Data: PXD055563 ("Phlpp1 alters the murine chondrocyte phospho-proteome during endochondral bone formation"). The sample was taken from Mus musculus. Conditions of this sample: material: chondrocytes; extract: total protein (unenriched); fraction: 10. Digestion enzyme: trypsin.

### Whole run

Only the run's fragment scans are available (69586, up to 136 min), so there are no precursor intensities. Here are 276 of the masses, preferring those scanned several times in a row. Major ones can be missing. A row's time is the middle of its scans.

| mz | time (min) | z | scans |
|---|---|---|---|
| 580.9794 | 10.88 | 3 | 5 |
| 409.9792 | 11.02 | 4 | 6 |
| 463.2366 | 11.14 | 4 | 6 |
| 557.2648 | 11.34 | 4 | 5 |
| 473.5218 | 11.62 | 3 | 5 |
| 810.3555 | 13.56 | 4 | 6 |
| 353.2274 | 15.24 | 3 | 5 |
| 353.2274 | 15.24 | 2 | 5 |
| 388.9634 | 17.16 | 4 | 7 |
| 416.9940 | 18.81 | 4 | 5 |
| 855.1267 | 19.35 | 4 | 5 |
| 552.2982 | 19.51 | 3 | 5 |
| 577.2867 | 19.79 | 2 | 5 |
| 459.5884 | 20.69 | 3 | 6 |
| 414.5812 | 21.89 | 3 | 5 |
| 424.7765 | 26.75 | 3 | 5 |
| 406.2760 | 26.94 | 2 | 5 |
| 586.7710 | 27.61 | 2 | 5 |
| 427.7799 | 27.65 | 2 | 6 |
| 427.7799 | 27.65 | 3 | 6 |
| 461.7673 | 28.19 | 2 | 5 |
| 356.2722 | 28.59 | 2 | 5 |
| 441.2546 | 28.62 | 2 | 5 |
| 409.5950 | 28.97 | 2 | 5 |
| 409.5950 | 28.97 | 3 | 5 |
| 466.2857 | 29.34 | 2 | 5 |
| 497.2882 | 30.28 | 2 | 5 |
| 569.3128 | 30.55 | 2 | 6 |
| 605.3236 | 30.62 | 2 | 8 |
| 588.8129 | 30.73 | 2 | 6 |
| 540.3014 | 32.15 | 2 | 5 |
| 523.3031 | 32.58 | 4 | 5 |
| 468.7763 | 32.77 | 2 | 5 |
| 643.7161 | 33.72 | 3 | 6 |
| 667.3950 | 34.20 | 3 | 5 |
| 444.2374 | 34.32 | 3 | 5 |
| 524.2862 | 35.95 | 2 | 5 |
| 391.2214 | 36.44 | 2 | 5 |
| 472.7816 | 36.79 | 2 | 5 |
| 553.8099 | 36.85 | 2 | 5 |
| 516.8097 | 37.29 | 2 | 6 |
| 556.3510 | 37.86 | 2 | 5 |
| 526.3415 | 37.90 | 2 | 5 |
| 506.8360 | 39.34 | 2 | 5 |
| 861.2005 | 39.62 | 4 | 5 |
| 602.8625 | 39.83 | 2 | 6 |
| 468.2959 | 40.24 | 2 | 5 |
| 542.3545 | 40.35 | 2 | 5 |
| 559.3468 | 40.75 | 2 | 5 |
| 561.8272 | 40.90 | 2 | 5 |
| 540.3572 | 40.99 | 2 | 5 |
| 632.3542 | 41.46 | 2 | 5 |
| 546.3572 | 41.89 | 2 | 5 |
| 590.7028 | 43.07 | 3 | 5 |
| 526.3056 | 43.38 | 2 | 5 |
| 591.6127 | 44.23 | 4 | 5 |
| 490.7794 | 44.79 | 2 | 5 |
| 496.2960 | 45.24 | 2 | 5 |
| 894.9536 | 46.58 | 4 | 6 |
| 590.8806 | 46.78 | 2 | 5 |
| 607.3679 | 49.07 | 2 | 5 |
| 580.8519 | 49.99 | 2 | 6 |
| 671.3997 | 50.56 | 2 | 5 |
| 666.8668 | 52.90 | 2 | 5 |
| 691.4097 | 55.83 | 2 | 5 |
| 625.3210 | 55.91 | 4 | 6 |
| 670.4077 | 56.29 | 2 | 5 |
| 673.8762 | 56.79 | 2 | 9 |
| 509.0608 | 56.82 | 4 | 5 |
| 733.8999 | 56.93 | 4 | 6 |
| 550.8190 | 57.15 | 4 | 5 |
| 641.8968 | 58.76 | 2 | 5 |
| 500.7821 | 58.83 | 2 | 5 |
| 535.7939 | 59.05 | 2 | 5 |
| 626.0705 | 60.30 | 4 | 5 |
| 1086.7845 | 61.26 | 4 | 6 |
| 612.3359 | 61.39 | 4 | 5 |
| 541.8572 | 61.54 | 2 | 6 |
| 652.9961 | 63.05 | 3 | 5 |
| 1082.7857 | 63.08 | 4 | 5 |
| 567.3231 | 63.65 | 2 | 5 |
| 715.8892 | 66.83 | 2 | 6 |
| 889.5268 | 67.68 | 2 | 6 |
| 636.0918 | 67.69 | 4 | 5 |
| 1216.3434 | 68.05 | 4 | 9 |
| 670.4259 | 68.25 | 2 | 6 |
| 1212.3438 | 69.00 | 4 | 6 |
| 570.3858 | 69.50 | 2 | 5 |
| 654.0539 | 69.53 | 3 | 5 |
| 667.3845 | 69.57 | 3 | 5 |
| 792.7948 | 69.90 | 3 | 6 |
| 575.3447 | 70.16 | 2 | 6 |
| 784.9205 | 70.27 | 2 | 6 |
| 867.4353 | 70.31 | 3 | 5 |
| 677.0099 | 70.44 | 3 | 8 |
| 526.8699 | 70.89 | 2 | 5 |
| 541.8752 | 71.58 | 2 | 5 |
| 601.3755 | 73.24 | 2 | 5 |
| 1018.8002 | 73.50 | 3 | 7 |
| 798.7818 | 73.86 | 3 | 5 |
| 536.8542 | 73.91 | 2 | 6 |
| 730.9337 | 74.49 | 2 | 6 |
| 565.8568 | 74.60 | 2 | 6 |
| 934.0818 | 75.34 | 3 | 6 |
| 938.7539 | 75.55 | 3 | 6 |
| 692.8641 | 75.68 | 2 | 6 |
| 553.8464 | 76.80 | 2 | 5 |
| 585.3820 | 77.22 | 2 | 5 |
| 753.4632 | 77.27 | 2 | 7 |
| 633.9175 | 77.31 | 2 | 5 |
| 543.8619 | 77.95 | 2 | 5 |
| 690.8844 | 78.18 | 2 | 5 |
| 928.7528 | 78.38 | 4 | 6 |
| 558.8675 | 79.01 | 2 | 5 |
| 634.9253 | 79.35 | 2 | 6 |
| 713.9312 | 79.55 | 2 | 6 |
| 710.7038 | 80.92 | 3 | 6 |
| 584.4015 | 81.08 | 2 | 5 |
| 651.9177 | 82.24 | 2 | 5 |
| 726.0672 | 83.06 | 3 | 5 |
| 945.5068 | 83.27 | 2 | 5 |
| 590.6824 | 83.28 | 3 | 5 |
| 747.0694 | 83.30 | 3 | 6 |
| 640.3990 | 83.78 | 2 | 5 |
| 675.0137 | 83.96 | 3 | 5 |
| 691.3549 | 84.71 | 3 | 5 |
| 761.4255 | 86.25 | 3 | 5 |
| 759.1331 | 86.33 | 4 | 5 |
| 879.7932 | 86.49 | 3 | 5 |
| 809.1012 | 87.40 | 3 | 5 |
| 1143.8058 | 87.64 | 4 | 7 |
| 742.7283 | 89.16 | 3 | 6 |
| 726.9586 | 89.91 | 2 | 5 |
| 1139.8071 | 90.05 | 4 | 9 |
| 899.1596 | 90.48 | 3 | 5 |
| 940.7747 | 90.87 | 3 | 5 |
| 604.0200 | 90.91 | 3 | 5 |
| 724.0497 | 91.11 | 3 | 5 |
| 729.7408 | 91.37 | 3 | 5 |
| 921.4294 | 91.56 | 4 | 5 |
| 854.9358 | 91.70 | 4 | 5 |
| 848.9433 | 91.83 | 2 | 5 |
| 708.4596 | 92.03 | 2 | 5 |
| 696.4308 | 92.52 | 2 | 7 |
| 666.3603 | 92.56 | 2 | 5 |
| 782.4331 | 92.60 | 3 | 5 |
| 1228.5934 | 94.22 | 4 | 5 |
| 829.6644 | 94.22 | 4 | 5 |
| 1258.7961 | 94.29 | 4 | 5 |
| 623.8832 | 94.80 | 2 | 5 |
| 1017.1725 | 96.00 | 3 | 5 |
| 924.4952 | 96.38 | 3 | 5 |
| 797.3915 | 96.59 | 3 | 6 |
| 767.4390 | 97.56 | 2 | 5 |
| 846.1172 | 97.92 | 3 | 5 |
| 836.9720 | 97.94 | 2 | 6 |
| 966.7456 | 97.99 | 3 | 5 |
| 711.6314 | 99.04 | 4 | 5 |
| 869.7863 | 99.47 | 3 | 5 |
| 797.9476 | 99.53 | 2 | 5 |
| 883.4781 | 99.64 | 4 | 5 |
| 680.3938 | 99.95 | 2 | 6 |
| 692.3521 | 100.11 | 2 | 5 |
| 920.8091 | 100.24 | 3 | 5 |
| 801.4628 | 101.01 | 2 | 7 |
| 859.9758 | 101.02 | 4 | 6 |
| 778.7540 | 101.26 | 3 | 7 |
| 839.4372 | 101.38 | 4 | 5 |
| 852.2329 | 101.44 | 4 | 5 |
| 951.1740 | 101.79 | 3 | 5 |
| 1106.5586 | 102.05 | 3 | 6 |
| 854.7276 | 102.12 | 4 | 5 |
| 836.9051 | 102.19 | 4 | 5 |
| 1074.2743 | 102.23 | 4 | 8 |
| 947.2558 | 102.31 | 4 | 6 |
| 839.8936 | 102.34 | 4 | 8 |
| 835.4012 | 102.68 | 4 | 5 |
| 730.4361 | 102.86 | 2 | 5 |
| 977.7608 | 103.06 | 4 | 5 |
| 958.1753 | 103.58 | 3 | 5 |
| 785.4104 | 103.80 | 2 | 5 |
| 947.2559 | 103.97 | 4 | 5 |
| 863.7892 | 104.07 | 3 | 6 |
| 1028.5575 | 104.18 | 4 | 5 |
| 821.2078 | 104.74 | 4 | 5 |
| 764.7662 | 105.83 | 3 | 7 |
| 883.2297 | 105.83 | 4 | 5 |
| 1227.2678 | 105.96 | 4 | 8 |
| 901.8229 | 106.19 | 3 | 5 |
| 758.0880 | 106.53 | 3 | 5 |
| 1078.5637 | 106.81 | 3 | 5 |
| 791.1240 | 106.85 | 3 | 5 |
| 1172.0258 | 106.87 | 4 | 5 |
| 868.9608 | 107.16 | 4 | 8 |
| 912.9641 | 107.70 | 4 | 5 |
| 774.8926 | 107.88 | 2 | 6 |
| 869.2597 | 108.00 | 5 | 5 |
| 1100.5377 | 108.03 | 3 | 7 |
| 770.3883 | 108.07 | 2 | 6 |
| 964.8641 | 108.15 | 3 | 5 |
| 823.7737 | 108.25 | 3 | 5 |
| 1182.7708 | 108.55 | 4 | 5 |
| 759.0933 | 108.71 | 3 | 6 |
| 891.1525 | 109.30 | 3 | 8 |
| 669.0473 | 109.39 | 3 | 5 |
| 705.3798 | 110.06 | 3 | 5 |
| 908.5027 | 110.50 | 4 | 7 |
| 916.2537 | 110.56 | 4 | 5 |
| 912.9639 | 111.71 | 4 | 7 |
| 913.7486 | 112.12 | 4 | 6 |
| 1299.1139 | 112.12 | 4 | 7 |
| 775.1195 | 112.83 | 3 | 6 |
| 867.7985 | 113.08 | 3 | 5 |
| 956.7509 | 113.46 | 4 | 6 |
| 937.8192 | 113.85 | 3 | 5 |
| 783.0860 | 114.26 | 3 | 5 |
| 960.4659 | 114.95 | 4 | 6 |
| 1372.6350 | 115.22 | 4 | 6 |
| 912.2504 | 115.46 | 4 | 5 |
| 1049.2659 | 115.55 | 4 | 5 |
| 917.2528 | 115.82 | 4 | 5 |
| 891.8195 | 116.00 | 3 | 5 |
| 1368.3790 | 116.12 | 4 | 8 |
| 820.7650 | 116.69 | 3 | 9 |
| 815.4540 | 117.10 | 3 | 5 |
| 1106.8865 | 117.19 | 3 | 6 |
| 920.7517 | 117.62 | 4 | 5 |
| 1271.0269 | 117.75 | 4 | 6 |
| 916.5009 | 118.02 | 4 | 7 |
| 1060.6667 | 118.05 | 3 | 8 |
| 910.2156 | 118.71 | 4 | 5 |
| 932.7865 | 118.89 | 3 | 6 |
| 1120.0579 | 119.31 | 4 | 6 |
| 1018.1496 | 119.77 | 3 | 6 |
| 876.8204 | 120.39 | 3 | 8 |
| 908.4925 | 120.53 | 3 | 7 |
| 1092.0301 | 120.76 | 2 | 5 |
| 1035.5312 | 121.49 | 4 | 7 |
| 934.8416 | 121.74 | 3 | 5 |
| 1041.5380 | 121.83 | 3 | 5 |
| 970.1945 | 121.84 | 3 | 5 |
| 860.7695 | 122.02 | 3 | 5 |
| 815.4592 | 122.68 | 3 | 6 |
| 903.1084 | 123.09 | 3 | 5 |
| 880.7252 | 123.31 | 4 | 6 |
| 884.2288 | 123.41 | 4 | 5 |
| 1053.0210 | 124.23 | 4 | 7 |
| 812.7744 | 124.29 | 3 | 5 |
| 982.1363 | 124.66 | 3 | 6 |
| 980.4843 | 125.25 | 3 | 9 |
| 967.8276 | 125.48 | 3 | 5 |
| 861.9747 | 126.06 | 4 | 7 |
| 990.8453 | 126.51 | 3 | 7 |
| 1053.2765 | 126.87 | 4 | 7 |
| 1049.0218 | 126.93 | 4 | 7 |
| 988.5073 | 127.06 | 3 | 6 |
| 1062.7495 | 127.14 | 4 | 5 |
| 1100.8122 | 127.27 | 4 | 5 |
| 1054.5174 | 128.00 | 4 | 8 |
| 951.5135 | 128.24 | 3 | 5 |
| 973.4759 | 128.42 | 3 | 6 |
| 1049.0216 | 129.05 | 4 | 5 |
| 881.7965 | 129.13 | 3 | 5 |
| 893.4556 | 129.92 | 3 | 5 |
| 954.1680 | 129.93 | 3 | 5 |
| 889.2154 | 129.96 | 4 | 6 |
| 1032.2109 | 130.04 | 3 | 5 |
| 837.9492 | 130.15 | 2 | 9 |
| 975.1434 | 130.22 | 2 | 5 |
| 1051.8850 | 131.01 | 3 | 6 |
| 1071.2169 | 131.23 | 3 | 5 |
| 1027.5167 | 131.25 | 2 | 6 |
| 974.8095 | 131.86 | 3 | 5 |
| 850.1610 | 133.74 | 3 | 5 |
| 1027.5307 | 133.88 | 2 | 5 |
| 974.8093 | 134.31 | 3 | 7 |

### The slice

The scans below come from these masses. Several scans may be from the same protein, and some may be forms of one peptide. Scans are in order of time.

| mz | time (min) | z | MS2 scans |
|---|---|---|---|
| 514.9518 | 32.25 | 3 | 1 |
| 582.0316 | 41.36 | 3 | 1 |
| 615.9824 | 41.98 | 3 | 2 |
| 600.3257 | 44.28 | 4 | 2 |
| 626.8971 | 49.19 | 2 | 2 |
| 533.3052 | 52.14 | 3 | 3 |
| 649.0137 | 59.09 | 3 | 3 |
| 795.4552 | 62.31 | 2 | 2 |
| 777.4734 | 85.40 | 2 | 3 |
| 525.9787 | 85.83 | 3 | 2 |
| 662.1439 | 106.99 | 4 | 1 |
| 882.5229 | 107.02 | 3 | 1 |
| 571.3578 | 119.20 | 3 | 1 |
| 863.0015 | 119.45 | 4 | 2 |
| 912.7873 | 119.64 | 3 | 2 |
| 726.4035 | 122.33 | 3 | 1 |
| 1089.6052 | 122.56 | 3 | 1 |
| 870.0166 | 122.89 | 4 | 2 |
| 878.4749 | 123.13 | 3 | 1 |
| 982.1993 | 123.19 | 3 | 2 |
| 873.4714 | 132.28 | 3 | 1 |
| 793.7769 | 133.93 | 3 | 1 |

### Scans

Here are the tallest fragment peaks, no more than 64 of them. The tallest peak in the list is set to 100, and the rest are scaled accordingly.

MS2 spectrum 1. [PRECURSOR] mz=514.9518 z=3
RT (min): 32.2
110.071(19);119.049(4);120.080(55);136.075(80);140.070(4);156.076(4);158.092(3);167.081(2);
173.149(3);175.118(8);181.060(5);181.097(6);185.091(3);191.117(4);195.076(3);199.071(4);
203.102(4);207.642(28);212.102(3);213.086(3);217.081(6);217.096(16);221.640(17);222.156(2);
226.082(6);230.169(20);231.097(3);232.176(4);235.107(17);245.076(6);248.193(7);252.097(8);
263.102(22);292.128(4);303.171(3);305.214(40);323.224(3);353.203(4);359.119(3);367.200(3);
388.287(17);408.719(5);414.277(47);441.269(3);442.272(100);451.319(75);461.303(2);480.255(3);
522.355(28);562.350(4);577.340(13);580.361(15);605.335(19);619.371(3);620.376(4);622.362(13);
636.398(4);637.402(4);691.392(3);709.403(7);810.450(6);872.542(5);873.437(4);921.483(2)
Ion assignments: 110.071 imm H, 136.075 imm Y, 203.102 internal TE-CO, 213.086 internal TE-H2O, 221.640 b1^2+, 231.097 internal TE, 292.128 internal YQ, 303.171 b2^2+, 305.214 cleaved tag, 367.200 b3^2+, 408.719 b4-H2O^2+, 414.277 a1, 442.272 b1, 451.319 y1, 562.350 y2-H2O, 577.340 a2, 580.361 y2, 605.335 b2, 691.392 y3-H2O, 709.403 y3, 810.450 y4, 921.483 y5-NH3
First choice: (tmtpro)-HYQTEEK(tmtpro) [confident]

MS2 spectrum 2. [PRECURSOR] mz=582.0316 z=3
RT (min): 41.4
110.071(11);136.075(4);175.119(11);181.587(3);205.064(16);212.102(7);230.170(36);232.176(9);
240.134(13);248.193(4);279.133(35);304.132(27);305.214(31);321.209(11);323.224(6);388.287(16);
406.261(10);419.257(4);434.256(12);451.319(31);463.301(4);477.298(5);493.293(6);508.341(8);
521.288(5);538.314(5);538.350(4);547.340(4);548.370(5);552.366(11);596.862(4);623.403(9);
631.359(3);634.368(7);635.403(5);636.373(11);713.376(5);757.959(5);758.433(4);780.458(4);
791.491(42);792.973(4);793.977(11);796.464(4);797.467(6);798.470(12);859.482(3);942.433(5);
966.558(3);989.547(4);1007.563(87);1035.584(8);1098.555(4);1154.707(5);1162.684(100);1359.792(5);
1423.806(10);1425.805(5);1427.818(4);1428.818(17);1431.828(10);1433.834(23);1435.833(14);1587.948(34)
Ion assignments: 305.214 cleaved tag, 406.261 a1, 434.256 b1, 451.319 y1, 477.298 b3^2+, 493.293 a2, 521.288 b2, 552.366 y2, 596.862 b6^2+, 623.403 y3, 791.491 y5
First choice: (tmtpro)-ESK(tmtpro)PAATK(tmtpro) [confident]

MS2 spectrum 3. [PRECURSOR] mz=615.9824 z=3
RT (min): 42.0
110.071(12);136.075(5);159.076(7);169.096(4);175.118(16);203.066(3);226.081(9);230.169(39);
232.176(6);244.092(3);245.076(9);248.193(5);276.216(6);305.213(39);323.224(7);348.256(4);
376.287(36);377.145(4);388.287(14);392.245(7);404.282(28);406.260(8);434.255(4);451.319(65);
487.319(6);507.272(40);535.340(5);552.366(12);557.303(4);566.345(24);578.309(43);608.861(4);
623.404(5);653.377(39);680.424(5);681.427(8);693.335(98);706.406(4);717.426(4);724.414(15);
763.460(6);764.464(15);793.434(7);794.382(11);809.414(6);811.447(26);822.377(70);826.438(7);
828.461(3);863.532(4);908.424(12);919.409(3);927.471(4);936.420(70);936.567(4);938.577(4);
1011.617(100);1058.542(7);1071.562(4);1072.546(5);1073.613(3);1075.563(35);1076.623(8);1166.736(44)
Ion assignments: 159.076 internal SA, 203.066 internal SD, 226.081 internal EN-H2O, 244.092 internal EN, 245.076 internal DE, 305.213 cleaved tag, 392.245 b1, 451.319 y1, 507.272 b2, 566.345 y2, 578.309 b3, 653.377 y3, 693.335 b4, 706.406 y4-H2O, 724.414 y4, 793.434 y5-H2O, 794.382 a5, 811.447 y5, 822.377 b5, 908.424 a6, 936.420 b6
First choice: (tmtpro)-SDADENVSASDK(tmtpro) [confident]

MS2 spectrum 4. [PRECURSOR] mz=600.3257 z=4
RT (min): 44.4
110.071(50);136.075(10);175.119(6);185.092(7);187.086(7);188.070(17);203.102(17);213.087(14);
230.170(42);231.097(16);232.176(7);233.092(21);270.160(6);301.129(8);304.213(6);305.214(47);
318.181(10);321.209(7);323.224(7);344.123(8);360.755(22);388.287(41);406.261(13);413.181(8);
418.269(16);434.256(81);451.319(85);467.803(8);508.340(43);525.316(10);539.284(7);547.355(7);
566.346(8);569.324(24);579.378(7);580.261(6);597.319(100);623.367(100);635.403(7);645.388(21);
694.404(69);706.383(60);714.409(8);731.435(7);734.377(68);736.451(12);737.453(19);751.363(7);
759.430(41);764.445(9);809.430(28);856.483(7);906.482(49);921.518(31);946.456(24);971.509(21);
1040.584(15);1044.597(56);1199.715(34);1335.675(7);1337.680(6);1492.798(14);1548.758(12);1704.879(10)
Ion assignments: 110.071 imm H, 136.075 imm Y, 185.092 internal PD-CO, 213.087 internal PD, 301.129 internal YH, 305.214 cleaved tag, 406.261 a1, 434.256 b1, 451.319 y1, 547.355 internal K(tmtpro)N, 566.346 y2, 569.324 a2, 597.319 b2, 623.367 y3, 645.388 internal PDK(tmtpro), 694.404 y4, 706.383 a3, 734.377 b3, 759.430 internal PDK(tmtpro)N, 809.430 y5, 856.483 internal PDK(tmtpro)NP, 906.482 y6, 946.456 b5, 971.509 internal PDK(tmtpro)NPN(deam), 1492.798 b7, 1704.879 b9
First choice: (tmtpro)-EYHPDK(tmtpro)NPN(deam)AGDK(tmtpro) [confident]

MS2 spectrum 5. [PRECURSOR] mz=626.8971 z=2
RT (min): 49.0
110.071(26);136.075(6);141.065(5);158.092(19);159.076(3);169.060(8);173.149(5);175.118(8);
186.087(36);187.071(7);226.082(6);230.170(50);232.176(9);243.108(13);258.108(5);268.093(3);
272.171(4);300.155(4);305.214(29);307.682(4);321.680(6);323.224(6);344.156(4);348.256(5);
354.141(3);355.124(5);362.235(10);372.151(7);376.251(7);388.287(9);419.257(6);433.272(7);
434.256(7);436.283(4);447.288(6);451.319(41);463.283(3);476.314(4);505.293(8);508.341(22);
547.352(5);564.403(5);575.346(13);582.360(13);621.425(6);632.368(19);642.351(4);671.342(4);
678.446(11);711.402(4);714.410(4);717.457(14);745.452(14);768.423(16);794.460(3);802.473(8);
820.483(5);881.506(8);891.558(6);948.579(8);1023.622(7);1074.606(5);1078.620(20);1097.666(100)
Ion assignments: 305.214 cleaved tag, 348.256 a1, 376.251 b1, 447.288 b2, 451.319 y1, 547.352 a4, 564.403 y2, 575.346 b4, 621.425 y3, 632.368 b5, 678.446 y4, 802.473 b7
First choice: (tmtpro)-AAAGGGIK(tmtpro) [probable]

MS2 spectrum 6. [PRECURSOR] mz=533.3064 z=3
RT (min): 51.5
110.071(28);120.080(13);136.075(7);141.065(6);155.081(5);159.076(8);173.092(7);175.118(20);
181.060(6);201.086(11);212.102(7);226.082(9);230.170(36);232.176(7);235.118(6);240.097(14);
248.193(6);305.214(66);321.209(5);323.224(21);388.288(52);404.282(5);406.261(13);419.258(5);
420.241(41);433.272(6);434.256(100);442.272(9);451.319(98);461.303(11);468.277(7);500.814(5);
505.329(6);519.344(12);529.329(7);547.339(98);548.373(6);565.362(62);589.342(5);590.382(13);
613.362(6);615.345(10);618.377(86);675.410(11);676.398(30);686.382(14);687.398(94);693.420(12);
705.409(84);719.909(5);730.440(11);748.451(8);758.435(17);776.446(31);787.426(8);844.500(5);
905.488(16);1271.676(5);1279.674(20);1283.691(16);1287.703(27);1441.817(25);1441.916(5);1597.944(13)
Ion assignments: 141.065 internal AS-H2O, 159.076 internal AS, 173.092 internal AE-CO, 201.086 internal AE, 305.214 cleaved tag, 406.261 a1, 434.256 b1, 451.319 y1, 519.344 a2, 529.329 b2-H2O, 547.339 b2, 565.362 y2, 590.382 a3, 618.377 b3, 675.410 y3-H2O, 676.398 y3-NH3, 687.398 b4-H2O, 693.420 y3, 705.409 b4, 748.451 a5, 758.435 b5-H2O, 776.446 b5, 905.488 b6
First choice: (tmtpro)-ELASAEQNK(tmtpro) [confident]

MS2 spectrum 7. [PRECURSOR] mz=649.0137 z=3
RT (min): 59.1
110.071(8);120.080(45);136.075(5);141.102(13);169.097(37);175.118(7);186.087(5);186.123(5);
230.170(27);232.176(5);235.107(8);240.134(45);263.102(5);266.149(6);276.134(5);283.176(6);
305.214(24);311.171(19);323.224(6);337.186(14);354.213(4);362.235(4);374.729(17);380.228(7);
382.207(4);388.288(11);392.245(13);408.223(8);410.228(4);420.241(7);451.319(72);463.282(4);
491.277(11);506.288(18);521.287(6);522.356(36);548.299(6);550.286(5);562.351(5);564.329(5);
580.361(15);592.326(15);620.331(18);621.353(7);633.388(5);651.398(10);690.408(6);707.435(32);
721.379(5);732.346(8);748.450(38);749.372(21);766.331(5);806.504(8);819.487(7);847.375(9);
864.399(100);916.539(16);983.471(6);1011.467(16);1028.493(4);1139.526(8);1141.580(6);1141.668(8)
Ion assignments: 120.080 imm F, 186.087 internal GQ, 235.107 internal DF-CO, 263.102 internal DF, 276.134 internal FQ, 305.214 cleaved tag, 392.245 b1, 451.319 y1, 506.288 b2, 522.356 y2, 620.331 b3, 633.388 y3-NH3, 690.408 y4-NH3, 707.435 y4, 721.379 a4, 732.346 b4-NH3, 749.372 b4, 806.504 y5, 847.375 b5-NH3, 864.399 b5, 983.471 a6, 1011.467 b6, 1139.526 b7
First choice: (tmtpro)-SNNEDFQVGQAK(tmtpro) [confident]

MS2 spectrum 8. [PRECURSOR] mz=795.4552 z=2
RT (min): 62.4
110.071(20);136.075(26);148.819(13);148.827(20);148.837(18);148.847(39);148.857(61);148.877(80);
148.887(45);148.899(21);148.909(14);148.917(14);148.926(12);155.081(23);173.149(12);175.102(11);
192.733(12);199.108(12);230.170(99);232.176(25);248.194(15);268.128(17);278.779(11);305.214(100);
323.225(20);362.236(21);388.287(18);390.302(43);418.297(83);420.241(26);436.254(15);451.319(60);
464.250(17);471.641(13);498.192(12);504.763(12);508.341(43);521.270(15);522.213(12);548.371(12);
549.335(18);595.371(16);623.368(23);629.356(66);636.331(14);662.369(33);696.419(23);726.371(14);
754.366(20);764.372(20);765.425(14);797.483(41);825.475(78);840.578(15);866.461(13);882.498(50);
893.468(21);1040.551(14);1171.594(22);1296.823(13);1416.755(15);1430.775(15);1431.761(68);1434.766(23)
Ion assignments: 305.214 cleaved tag, 390.302 a1, 418.297 b1, 451.319 y1, 508.341 y2, 549.335 b2, 595.371 y3, 696.419 y4, 893.468 b6, 1040.551 y8, 1171.594 y9
First choice: (tmtpro)-LMSGAETSGK(tmtpro) picked at isotope +1 [probable]

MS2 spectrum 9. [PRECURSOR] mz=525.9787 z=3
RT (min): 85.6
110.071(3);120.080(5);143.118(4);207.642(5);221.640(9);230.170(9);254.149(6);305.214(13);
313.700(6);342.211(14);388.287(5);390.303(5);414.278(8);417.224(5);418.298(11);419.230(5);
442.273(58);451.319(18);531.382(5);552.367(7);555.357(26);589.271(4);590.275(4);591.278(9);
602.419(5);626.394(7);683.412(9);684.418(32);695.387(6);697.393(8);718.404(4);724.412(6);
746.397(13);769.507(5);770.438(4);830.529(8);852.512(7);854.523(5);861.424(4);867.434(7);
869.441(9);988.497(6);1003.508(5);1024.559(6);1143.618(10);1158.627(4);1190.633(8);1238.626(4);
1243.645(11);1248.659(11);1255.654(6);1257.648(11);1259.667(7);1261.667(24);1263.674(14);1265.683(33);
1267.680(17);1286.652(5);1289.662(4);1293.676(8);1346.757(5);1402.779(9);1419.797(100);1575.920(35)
Ion assignments: 305.214 cleaved tag, 390.303 a1, 418.298 b1, 451.319 y1, 531.382 b2, 552.367 y2, 602.419 b3, 746.397 y4, 830.529 b5, 861.424 y5, 1024.559 b7, 1158.627 y8, 1575.920 prec
First choice: (tmtpro)-IIALDGDTK(tmtpro) with a sodium ion in place of a proton (+21.982 Da); the site is not settled [possible]

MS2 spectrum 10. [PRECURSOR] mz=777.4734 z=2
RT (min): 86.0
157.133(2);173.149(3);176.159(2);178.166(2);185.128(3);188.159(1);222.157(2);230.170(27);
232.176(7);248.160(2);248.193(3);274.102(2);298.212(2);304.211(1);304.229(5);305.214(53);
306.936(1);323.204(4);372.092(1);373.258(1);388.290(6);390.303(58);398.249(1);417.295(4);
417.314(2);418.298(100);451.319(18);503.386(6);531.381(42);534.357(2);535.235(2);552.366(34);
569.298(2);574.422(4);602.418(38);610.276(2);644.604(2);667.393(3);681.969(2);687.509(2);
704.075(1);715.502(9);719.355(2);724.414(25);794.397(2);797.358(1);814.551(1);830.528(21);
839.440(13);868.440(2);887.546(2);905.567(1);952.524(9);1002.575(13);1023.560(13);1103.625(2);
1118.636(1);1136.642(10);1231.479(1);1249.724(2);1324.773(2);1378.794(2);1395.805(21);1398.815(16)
Ion assignments: 157.133 internal IA-CO, 185.128 internal IA, 274.102 internal GDT, 298.212 internal IAL, 305.214 cleaved tag, 390.303 a1, 418.298 b1, 451.319 y1, 503.386 a2, 531.381 b2, 534.357 y2-H2O, 552.366 y2, 574.422 a3, 602.418 b3, 667.393 y3, 687.509 a4, 715.502 b4, 724.414 y4, 830.528 b5, 839.440 y5, 887.546 b6, 952.524 y6, 1002.575 b7, 1023.560 y7, 1103.625 b8, 1118.636 y8-H2O, 1136.642 y8
First choice: (tmtpro)-IIALDGDTK(tmtpro) [confident]

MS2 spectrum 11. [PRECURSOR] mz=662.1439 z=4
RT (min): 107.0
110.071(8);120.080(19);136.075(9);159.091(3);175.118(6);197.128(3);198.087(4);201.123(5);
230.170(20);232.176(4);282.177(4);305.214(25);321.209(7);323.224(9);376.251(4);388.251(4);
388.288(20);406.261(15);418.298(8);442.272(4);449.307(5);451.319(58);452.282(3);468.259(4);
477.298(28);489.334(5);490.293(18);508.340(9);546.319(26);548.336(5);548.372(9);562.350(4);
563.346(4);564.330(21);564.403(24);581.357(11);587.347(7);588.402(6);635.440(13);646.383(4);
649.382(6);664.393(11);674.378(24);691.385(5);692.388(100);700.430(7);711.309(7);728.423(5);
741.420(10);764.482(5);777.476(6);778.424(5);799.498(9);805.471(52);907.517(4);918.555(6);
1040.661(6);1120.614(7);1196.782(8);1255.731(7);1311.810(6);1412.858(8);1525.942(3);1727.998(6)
Ion assignments: 201.123 internal LS, 305.214 cleaved tag, 406.261 b1, 449.307 a2, 451.319 y1, 477.298 b2, 546.319 b3-H2O, 548.336 internal DK(tmtpro), 562.350 internal K(tmtpro)E, 564.330 b3, 564.403 y2, 635.440 y3, 649.382 internal TDK(tmtpro), 664.393 a4, 674.378 b4-H2O, 692.388 b4, 764.482 y4, 777.476 a5, 778.424 internal TDK(tmtpro)E, 805.471 b5, 918.555 b6, 1120.614 b8, 1196.782 y5, 1311.810 y6, 1412.858 y7, 1525.942 y8, 1727.998 y10
First choice: (tmtpro)-TASQLLSDLTDK(tmtpro)EALK(tmtpro) [confident]

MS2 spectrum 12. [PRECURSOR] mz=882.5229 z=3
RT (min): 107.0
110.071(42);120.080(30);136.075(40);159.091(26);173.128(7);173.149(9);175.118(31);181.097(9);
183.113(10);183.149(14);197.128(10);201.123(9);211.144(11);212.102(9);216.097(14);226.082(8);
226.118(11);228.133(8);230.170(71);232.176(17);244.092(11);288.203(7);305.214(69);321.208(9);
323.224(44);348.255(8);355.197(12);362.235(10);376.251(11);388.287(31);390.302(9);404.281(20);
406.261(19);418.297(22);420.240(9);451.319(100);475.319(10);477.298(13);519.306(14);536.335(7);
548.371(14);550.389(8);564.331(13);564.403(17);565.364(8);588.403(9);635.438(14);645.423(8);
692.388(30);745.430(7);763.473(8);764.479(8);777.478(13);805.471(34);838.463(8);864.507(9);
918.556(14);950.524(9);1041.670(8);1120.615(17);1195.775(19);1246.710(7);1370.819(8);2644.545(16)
Same neutral mass as scan 11, in a different charge state and at about the same time. Recurring here: scan 11's b4, b5, b6, b8, y1, y2, y3 and y4.
Ion assignments: 305.214 cleaved tag, 406.261 b1, 451.319 y1, 477.298 b2, 536.335 a3, 564.331 b3, 564.403 y2, 635.438 y3, 692.388 b4, 763.473 y8^2+, 764.479 y4, 777.478 a5, 805.471 b5, 864.507 y10^2+, 918.556 b6, 1120.615 b8
First choice: (tmtpro)-TASQLLSDLTDK(tmtpro)EALK(tmtpro) [confident]

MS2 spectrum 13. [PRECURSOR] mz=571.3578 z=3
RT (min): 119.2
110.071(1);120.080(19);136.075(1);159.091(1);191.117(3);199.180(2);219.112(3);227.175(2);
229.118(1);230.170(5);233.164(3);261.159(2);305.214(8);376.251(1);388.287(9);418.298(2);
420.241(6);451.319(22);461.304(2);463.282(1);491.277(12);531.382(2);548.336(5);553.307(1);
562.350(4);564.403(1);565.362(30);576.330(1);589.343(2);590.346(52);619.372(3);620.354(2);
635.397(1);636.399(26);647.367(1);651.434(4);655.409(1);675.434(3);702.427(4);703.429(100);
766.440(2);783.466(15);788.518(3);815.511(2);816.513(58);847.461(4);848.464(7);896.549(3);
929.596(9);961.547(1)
Ion assignments: 120.080 imm F, 191.117 internal FA-CO, 199.180 internal LL-CO, 219.112 internal FA, 227.175 internal LL, 233.164 internal LF-CO, 261.159 internal LF, 305.214 cleaved tag, 420.241 b1, 451.319 y1, 463.282 a2, 491.277 b2, 548.336 y2-NH3, 562.350 a3, 565.362 y2, 590.346 b3, 619.372 y3-NH3, 636.399 y3, 675.434 a4, 703.429 b4, 766.440 y4-NH3, 783.466 y4, 788.518 a5, 816.513 b5, 896.549 y5, 929.596 b6
First choice: (tmtpro)-DAVLLLFANK(tmtpro) [confident]

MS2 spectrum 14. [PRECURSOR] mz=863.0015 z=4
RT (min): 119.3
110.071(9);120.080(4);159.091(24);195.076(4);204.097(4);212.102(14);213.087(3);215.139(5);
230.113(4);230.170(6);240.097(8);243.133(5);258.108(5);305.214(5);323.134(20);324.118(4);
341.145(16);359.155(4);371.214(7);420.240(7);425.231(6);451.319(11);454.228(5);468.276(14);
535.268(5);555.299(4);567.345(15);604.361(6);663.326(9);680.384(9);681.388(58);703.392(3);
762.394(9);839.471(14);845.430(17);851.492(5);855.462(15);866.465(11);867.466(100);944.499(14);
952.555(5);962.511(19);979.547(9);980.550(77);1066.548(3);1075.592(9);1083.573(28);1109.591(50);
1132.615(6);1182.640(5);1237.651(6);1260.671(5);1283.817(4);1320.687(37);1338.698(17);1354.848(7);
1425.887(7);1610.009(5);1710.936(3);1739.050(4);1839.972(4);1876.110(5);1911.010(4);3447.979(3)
Ion assignments: 110.071 imm H, 305.214 cleaved tag, 359.155 internal AAES, 420.240 b1, 451.319 y1, 535.268 b2, 663.326 b3, 762.394 b4, 845.430 b5-H2O, 944.499 b6-H2O, 962.511 b6, 1075.592 b7, 1132.615 b8, 1260.671 b10, 1283.817 y6, 1354.848 y7, 1425.887 y8, 1610.009 y10, 1710.936 b14, 1739.050 y11, 1839.972 b15, 1876.110 y12, 1911.010 b16
First choice: (tmtpro)-DDQVTVIGAGVTLHEALAAAESLK(tmtpro)K(tmtpro) [confident]

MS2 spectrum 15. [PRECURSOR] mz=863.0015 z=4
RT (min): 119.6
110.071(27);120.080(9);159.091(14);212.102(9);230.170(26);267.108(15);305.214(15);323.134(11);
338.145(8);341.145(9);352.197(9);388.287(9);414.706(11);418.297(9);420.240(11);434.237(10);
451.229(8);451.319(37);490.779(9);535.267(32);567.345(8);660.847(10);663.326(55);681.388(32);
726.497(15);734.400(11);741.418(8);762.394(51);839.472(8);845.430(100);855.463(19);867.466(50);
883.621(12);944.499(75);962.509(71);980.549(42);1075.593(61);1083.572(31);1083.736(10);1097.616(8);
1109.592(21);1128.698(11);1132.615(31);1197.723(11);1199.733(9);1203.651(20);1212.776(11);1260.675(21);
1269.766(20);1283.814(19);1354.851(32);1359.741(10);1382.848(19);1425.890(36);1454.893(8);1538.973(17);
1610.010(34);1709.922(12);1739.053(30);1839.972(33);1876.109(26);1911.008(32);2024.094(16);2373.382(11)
The same precursor as scan 14 and at about the same time. The peaks in common include that scan's b16, y1, y6, y7, y8, y10, y11 and y12.
Ion assignments: 110.071 imm H, 267.108 internal HE, 305.214 cleaved tag, 338.145 internal HEA, 352.197 internal TLH, 420.240 b1, 451.229 internal LHEA, 451.319 y1, 535.267 b2, 663.326 b3, 734.400 a4, 762.394 b4, 845.430 b5-H2O, 883.621 y2, 944.499 b6-H2O, 962.509 b6, 1075.593 b7, 1083.736 y4, 1132.615 b8, 1203.651 b9, 1212.776 y5, 1260.675 b10, 1283.814 y6, 1354.851 y7, 1359.741 b11, 1425.890 y8, 1538.973 y9, 1610.010 y10, 1739.053 y11, 1839.972 b15, 1876.109 y12, 1911.008 b16, 2024.094 b17
First choice: (tmtpro)-DDQVTVIGAGVTLHEALAAAESLK(tmtpro)K(tmtpro) [confident]

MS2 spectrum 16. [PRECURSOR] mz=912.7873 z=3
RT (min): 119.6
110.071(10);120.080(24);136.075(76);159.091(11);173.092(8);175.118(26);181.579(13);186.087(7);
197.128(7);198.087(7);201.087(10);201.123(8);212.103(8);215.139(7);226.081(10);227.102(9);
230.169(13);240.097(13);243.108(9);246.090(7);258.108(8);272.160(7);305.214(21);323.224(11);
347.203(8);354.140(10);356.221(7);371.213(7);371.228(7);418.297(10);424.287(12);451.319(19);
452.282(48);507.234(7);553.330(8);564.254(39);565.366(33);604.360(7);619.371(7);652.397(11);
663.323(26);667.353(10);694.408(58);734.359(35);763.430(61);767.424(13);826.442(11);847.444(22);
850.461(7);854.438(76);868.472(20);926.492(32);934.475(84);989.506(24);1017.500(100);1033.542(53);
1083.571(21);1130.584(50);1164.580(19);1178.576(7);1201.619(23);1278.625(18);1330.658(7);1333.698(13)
Ion assignments: 120.080 imm F, 136.075 imm Y, 173.092 internal AT, 175.118 y1, 201.087 internal AE, 201.123 internal SI, 240.097 internal EQ-H2O, 243.108 internal QN, 246.090 internal NM, 258.108 internal EQ, 272.160 internal SIA, 305.214 cleaved tag, 347.203 y3, 371.228 internal VSIA, 424.287 a1, 452.282 b1, 507.234 y4, 564.254 y5, 565.366 b2, 663.323 y6, 694.408 b3, 734.359 y7, 826.442 a4, 847.444 y8, 854.438 b4, 934.475 y9, 989.506 a5, 1017.500 b5, 1033.542 y10, 1130.584 b6, 1164.580 y11, 1201.619 b7, 1278.625 y12, 1330.658 b8
First choice: (tmtpro)-FIEC(cam)YIAEQNMVSIAVGC(cam)ATR [confident]

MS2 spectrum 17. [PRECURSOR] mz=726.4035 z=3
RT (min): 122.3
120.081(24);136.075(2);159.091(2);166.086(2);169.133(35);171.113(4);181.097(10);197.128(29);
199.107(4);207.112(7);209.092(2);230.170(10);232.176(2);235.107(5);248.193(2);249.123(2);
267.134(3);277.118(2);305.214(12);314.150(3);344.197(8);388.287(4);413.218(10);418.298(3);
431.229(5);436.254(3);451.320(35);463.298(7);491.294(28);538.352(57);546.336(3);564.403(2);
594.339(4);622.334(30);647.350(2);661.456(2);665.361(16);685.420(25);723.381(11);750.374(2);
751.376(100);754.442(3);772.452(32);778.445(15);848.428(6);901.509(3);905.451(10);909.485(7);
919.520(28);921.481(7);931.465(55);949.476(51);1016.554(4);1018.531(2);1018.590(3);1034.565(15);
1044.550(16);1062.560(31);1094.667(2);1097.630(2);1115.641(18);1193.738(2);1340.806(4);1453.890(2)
Ion assignments: 120.081 imm F, 159.091 imm W, 169.133 internal PV-CO, 171.113 internal PT-CO, 181.097 internal PT-H2O, 197.128 internal PV, 199.107 internal PT, 207.112 internal FS-CO, 235.107 internal FS, 305.214 cleaved tag, 344.197 internal PVF, 431.229 internal PVFS, 451.320 y1, 463.298 a1, 491.294 b1, 538.352 y2, 594.339 a2, 622.334 b2, 685.420 y3, 723.381 a3, 751.376 b3, 754.442 y4-H2O, 772.452 y4, 848.428 b4, 901.509 y5-H2O, 919.520 y5, 921.481 a5, 931.465 b5-H2O, 949.476 b5, 1018.590 y6, 1034.565 a6, 1044.550 b6-H2O, 1062.560 b6, 1097.630 y7-H2O, 1115.641 y7
First choice: (tmtpro)-WMEPTIPVFSFSK(tmtpro) [confident]

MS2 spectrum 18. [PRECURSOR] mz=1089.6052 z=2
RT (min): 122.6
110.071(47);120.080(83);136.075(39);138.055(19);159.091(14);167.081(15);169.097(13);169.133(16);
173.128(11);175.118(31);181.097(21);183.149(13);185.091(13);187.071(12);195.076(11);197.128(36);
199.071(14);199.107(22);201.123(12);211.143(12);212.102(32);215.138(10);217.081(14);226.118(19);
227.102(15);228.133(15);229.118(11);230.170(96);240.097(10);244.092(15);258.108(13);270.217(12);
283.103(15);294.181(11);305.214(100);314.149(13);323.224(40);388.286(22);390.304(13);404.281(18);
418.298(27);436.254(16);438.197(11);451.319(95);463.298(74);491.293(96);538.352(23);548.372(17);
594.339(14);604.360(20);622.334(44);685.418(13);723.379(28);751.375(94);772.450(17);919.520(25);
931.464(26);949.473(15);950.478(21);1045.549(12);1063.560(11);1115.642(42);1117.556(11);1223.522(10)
Ion assignments: 120.080 imm F, 159.091 imm W, 169.133 internal PV-CO, 181.097 internal PT-H2O, 183.149 internal IP-CO, 197.128 internal PV, 199.107 internal PT, 211.143 internal IP, 215.138 internal TI, 227.102 internal EP, 305.214 cleaved tag, 451.319 y1, 463.298 a1, 491.293 b1, 538.352 y2, 594.339 a2, 622.334 b2, 685.418 y3, 723.379 a3, 751.375 b3, 772.450 y4, 919.520 y5, 931.464 b5-H2O, 949.473 b5, 950.478 b5 13C, 1115.642 y7
First choice: (tmtpro)-WMEPTIPVFSFSK(tmtpro) picked at isotope +1 [confident]

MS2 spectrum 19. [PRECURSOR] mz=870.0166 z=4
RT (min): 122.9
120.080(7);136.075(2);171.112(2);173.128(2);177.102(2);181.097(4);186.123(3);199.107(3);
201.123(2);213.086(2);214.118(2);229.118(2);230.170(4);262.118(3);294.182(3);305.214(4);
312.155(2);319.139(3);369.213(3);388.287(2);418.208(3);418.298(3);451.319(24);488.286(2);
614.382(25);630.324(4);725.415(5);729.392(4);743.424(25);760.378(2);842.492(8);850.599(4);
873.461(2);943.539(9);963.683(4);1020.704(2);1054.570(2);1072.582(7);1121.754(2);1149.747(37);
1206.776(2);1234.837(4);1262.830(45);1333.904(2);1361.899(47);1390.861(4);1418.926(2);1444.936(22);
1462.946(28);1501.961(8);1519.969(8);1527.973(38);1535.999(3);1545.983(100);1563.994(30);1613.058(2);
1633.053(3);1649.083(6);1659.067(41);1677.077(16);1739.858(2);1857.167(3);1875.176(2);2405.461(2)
Ion assignments: 120.080 imm F, 136.075 imm Y, 171.112 internal LG, 173.128 internal VT-CO, 181.097 internal PT-H2O, 186.123 internal NV-CO, 199.107 internal PT, 201.123 internal VT, 214.118 internal NV, 229.118 internal VE, 262.118 internal FN, 305.214 cleaved tag, 319.139 internal GFN, 369.213 internal PTIG, 418.208 internal GFNV, 418.298 b1, 451.319 y1, 614.382 y2, 630.324 internal PTIGFN, 725.415 y3-H2O, 743.424 y3, 842.492 y4, 850.599 b2, 943.539 y5, 963.683 b3, 1020.704 b4, 1054.570 y6-H2O, 1072.582 y6, 1121.754 a5, 1149.747 b5, 1234.837 a6, 1262.830 b6, 1333.904 a7, 1361.899 b7, 1444.936 b8-H2O, 1462.946 b8, 1535.999 a9, 1545.983 b9-H2O, 1563.994 b9, 1649.083 a10, 1659.067 b10-H2O, 1677.077 b10, 1857.167 b12-H2O, 1875.176 b12, 2405.461 b17
First choice: (tmtpro)-LK(tmtpro)LGEIVTTIPTIGFNVETVEYK(tmtpro) [confident]

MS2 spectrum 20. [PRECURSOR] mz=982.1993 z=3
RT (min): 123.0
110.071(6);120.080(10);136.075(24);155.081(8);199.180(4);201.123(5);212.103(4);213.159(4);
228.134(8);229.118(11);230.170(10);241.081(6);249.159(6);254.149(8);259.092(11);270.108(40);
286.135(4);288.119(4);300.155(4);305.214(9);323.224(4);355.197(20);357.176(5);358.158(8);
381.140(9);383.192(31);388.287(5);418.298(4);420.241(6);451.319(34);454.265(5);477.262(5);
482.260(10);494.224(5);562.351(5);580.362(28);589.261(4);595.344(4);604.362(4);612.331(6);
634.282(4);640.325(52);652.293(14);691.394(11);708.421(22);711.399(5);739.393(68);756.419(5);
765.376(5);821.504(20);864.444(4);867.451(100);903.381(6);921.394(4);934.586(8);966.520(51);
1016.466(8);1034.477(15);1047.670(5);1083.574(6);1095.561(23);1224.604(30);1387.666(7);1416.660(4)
Ion assignments: 120.080 imm F, 305.214 cleaved tag, 451.319 y1, 562.351 y2-H2O, 580.362 y2, 691.394 y3-NH3, 708.421 y3, 821.504 y4, 934.586 y5, 1016.466 b10-H2O, 1034.477 b10, 1047.670 y6, 1416.660 b14
First choice: ITFTGEADQAPGVEPGDIVLLLQEK(tmtpro) [probable]

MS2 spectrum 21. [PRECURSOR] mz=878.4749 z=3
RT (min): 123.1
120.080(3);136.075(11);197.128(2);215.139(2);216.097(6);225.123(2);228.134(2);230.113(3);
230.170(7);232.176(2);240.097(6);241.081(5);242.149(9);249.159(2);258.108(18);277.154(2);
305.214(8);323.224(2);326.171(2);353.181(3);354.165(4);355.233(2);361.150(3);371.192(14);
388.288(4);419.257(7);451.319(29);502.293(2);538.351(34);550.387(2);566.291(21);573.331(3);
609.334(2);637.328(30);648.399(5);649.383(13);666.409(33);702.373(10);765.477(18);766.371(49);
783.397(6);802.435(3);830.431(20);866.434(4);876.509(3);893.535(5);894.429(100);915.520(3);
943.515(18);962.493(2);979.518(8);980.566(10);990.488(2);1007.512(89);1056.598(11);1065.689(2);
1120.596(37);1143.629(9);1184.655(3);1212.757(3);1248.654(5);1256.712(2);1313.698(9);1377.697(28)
Ion assignments: 136.075 imm Y, 216.097 internal SQ, 228.134 internal QV, 230.113 internal EQ-CO, 240.097 internal EQ-H2O, 242.149 internal QI, 249.159 internal IY-CO, 258.108 internal EQ, 277.154 internal IY, 305.214 cleaved tag, 353.181 internal EQI-H2O, 355.233 internal QII, 371.192 internal EQI, 419.257 b1, 451.319 y1, 502.293 b2-CH4SO, 538.351 y2, 566.291 b2, 573.331 b3-CH4SO, 609.334 a3, 637.328 b3, 648.399 y3-H2O, 649.383 y3-NH3, 666.409 y3, 702.373 b4-CH4SO, 765.477 y4, 766.371 b4, 830.431 b5-CH4SO, 866.434 a5, 876.509 y5-NH3, 893.535 y5, 894.429 b5, 943.515 b6-CH4SO, 979.518 a6, 980.566 y6, 990.488 b6-NH3, 1007.512 b6, 1056.598 b7-CH4SO, 1120.596 b7, 1143.629 y7, 1184.655 b8-CH4SO, 1248.654 b8, 1256.712 y8, 1313.698 b9-CH4SO, 1377.697 b9
First choice: (tmtpro)-NM(ox)AEQIIQEIYSQVQSK(tmtpro) [confident]

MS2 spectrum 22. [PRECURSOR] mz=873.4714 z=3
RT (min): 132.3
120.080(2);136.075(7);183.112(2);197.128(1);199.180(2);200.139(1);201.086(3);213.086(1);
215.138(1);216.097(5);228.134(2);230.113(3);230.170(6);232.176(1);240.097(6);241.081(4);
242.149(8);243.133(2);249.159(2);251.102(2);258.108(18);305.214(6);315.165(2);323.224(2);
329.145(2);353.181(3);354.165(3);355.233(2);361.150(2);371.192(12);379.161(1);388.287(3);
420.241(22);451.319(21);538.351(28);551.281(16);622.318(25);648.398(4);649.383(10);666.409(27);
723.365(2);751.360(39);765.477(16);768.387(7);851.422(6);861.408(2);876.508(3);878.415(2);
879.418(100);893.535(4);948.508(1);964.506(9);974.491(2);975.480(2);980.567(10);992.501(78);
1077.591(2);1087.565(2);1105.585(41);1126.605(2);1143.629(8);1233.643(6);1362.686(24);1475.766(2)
Compared with scan 21, the neutral mass is about 15.01 Da lighter. Recurring here: that scan's y1, y2, y3, y4, y5, y6 and y7. Shifted by that mass: that scan's b2 to 551.281, b3 to 622.318, b4 to 751.360, b5 to 879.418, b6 to 992.501.
Ion assignments: 136.075 imm Y, 200.139 internal QV-CO, 201.086 internal AE, 215.138 internal EI-CO, 216.097 internal SQ, 228.134 internal QV, 230.113 internal EQ-CO, 240.097 internal EQ-H2O, 242.149 internal QI, 243.133 internal EI, 251.102 internal YS, 258.108 internal EQ, 305.214 cleaved tag, 315.165 internal SQV, 329.145 internal AEQ, 353.181 internal EQI-H2O, 355.233 internal QII, 361.150 internal YSQ-H2O, 371.192 internal EQI, 379.161 internal YSQ, 420.241 b1, 451.319 y1, 538.351 y2, 551.281 b2, 622.318 b3, 648.398 y3-H2O, 649.383 y3-NH3, 666.409 y3, 723.365 a4, 751.360 b4, 765.477 y4, 851.422 a5, 861.408 b5-H2O, 876.508 y5-NH3, 879.418 b5, 893.535 y5, 964.506 a6, 974.491 b6-H2O, 975.480 b6-NH3, 980.567 y6, 992.501 b6, 1077.591 a7, 1087.565 b7-H2O, 1105.585 b7, 1126.605 y7-NH3, 1143.629 y7, 1233.643 b8, 1362.686 b9, 1475.766 b10
First choice: (tmtpro)-N(deam)MAEQIIQEIYSQVQSK(tmtpro) [confident]

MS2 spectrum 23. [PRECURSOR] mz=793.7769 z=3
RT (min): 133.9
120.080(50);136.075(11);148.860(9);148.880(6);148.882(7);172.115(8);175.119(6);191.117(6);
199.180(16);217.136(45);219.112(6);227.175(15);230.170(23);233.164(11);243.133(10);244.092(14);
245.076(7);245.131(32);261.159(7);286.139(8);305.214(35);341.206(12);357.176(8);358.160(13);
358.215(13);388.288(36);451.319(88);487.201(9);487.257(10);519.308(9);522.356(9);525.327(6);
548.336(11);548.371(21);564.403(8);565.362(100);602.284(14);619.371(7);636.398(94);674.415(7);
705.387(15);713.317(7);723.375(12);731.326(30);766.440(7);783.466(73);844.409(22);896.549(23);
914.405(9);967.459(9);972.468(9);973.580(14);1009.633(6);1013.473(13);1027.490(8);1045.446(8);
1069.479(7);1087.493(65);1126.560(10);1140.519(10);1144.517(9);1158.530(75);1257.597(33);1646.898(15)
Relative to scan 13, this peptide measures about 667.26 Da heavier. Shared peaks include that scan's y1, y2, y3, y4 and y5. Shifted by that mass: scan 13's b1 to 1087.493 (b9 here), b2 to 1158.530 (b10 here), b3 to 1257.597 (b11 here).
Ion assignments: 120.080 imm F, 191.117 internal FA-CO, 199.180 internal LL-CO, 217.136 a2, 219.112 internal FA, 227.175 internal LL, 233.164 internal LF-CO, 243.133 internal LE, 244.092 internal QD, 245.076 internal ED, 245.131 b2, 261.159 internal LF, 286.139 internal DAV, 305.214 cleaved tag, 357.176 internal LQD, 358.160 internal LED, 358.215 b3, 451.319 y1, 487.201 internal LEDE, 487.257 b4, 548.336 y2-NH3, 565.362 y2, 602.284 b5, 619.371 y3-NH3, 636.398 y3, 713.317 b6-H2O, 731.326 b6, 766.440 y4-NH3, 783.466 y4, 844.409 b7, 896.549 y5, 972.468 b8, 1009.633 y6, 1069.479 b9-H2O, 1087.493 b9, 1140.519 b10-H2O, 1158.530 b10, 1257.597 b11
First choice: MLLEDELQDAVLLLFANK(tmtpro) [confident]

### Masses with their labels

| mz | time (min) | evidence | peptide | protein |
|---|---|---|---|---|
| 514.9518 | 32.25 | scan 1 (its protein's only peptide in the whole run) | (tmtpro)-HYQTEEK(tmtpro) | Gtf2f2 (rests on one peptide) |
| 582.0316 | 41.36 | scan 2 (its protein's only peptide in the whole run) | (tmtpro)-ESK(tmtpro)PAATK(tmtpro) | Cdk13 (rests on one peptide) |
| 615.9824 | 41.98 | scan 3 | (tmtpro)-SDADENVSASDK(tmtpro) | Rad50 |
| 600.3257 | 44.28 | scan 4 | (tmtpro)-EYHPDK(tmtpro)NPN(deam)AGDK(tmtpro) | Dnaja2 |
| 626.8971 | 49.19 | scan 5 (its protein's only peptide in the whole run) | (tmtpro)-AAAGGGIK(tmtpro) | Predicted gene 6499 (A0ABA7IW20) (rests on one peptide) |
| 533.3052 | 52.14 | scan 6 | (tmtpro)-ELASAEQNK(tmtpro) | Rad50 |
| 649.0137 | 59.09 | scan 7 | (tmtpro)-SNNEDFQVGQAK(tmtpro) | Tkt |
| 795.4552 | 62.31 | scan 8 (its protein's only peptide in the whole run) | (tmtpro)-LMSGAETSGK(tmtpro) picked at isotope +1 | Trip4 (rests on one peptide) |
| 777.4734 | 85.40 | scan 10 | (tmtpro)-IIALDGDTK(tmtpro) | Tkt |
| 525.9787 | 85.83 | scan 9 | (tmtpro)-IIALDGDTK(tmtpro), carrying a sodium ion in place of a proton (+21.982 Da) at an undetermined site (only a guess) | Tkt, if the peptide is right |
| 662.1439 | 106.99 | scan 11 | (tmtpro)-TASQLLSDLTDK(tmtpro)EALK(tmtpro) | Rad50 |
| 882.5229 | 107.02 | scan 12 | (tmtpro)-TASQLLSDLTDK(tmtpro)EALK(tmtpro) | Rad50 |
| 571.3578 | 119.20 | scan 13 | (tmtpro)-DAVLLLFANK(tmtpro) | Arf4 |
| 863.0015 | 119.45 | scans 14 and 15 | (tmtpro)-DDQVTVIGAGVTLHEALAAAESLK(tmtpro)K(tmtpro) | Tkt |
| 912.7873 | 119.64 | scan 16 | (tmtpro)-FIEC(cam)YIAEQNMVSIAVGC(cam)ATR | Tkt |
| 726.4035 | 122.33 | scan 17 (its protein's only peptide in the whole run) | (tmtpro)-WMEPTIPVFSFSK(tmtpro) | Poglut1 (rests on one peptide) |
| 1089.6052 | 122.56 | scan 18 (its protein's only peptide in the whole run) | (tmtpro)-WMEPTIPVFSFSK(tmtpro) picked at isotope +1 | Poglut1 (rests on one peptide) |
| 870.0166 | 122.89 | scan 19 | (tmtpro)-LK(tmtpro)LGEIVTTIPTIGFNVETVEYK(tmtpro) | Arf4 (or a close relative) |
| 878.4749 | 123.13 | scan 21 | (tmtpro)-NM(ox)AEQIIQEIYSQVQSK(tmtpro) | Tkt |
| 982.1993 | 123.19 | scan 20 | ITFTGEADQAPGVEPGDIVLLLQEK(tmtpro) | Dnaja2 |
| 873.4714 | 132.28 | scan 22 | (tmtpro)-N(deam)MAEQIIQEIYSQVQSK(tmtpro) | Tkt |
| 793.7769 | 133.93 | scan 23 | MLLEDELQDAVLLLFANK(tmtpro) | Arf4 |

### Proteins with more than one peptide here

- Scans 3, 6, 11 and 12: 3 peptides of DNA repair protein RAD50 (Rad50, P70388). These scans cover residues 410-425, 600-608 and 1167-1178 of its 1312 residues.
- Scans 4 and 20: 2 peptides of DnaJ homolog subfamily A member 2 (Dnaja2, Q9QYJ0). These scans cover residues 34-46 and 231-255 of its 412 residues.
- Scans 7, 10, 14, 15, 16, 21 and 22: 5 peptides of Transketolase (Tkt, P40142). These scans cover residues 265-281, 335-343, 359-379, 482-493 and 500-524 of its 623 residues. Scan 9 may belong here too.
- Scans 13, 19 and 23: 3 peptides of ADP-ribosylation factor 4 (Arf4, P61750). These scans cover residues 37-59 and 110-127 of its 180 residues. 1 of the peptides could also come from a close relative.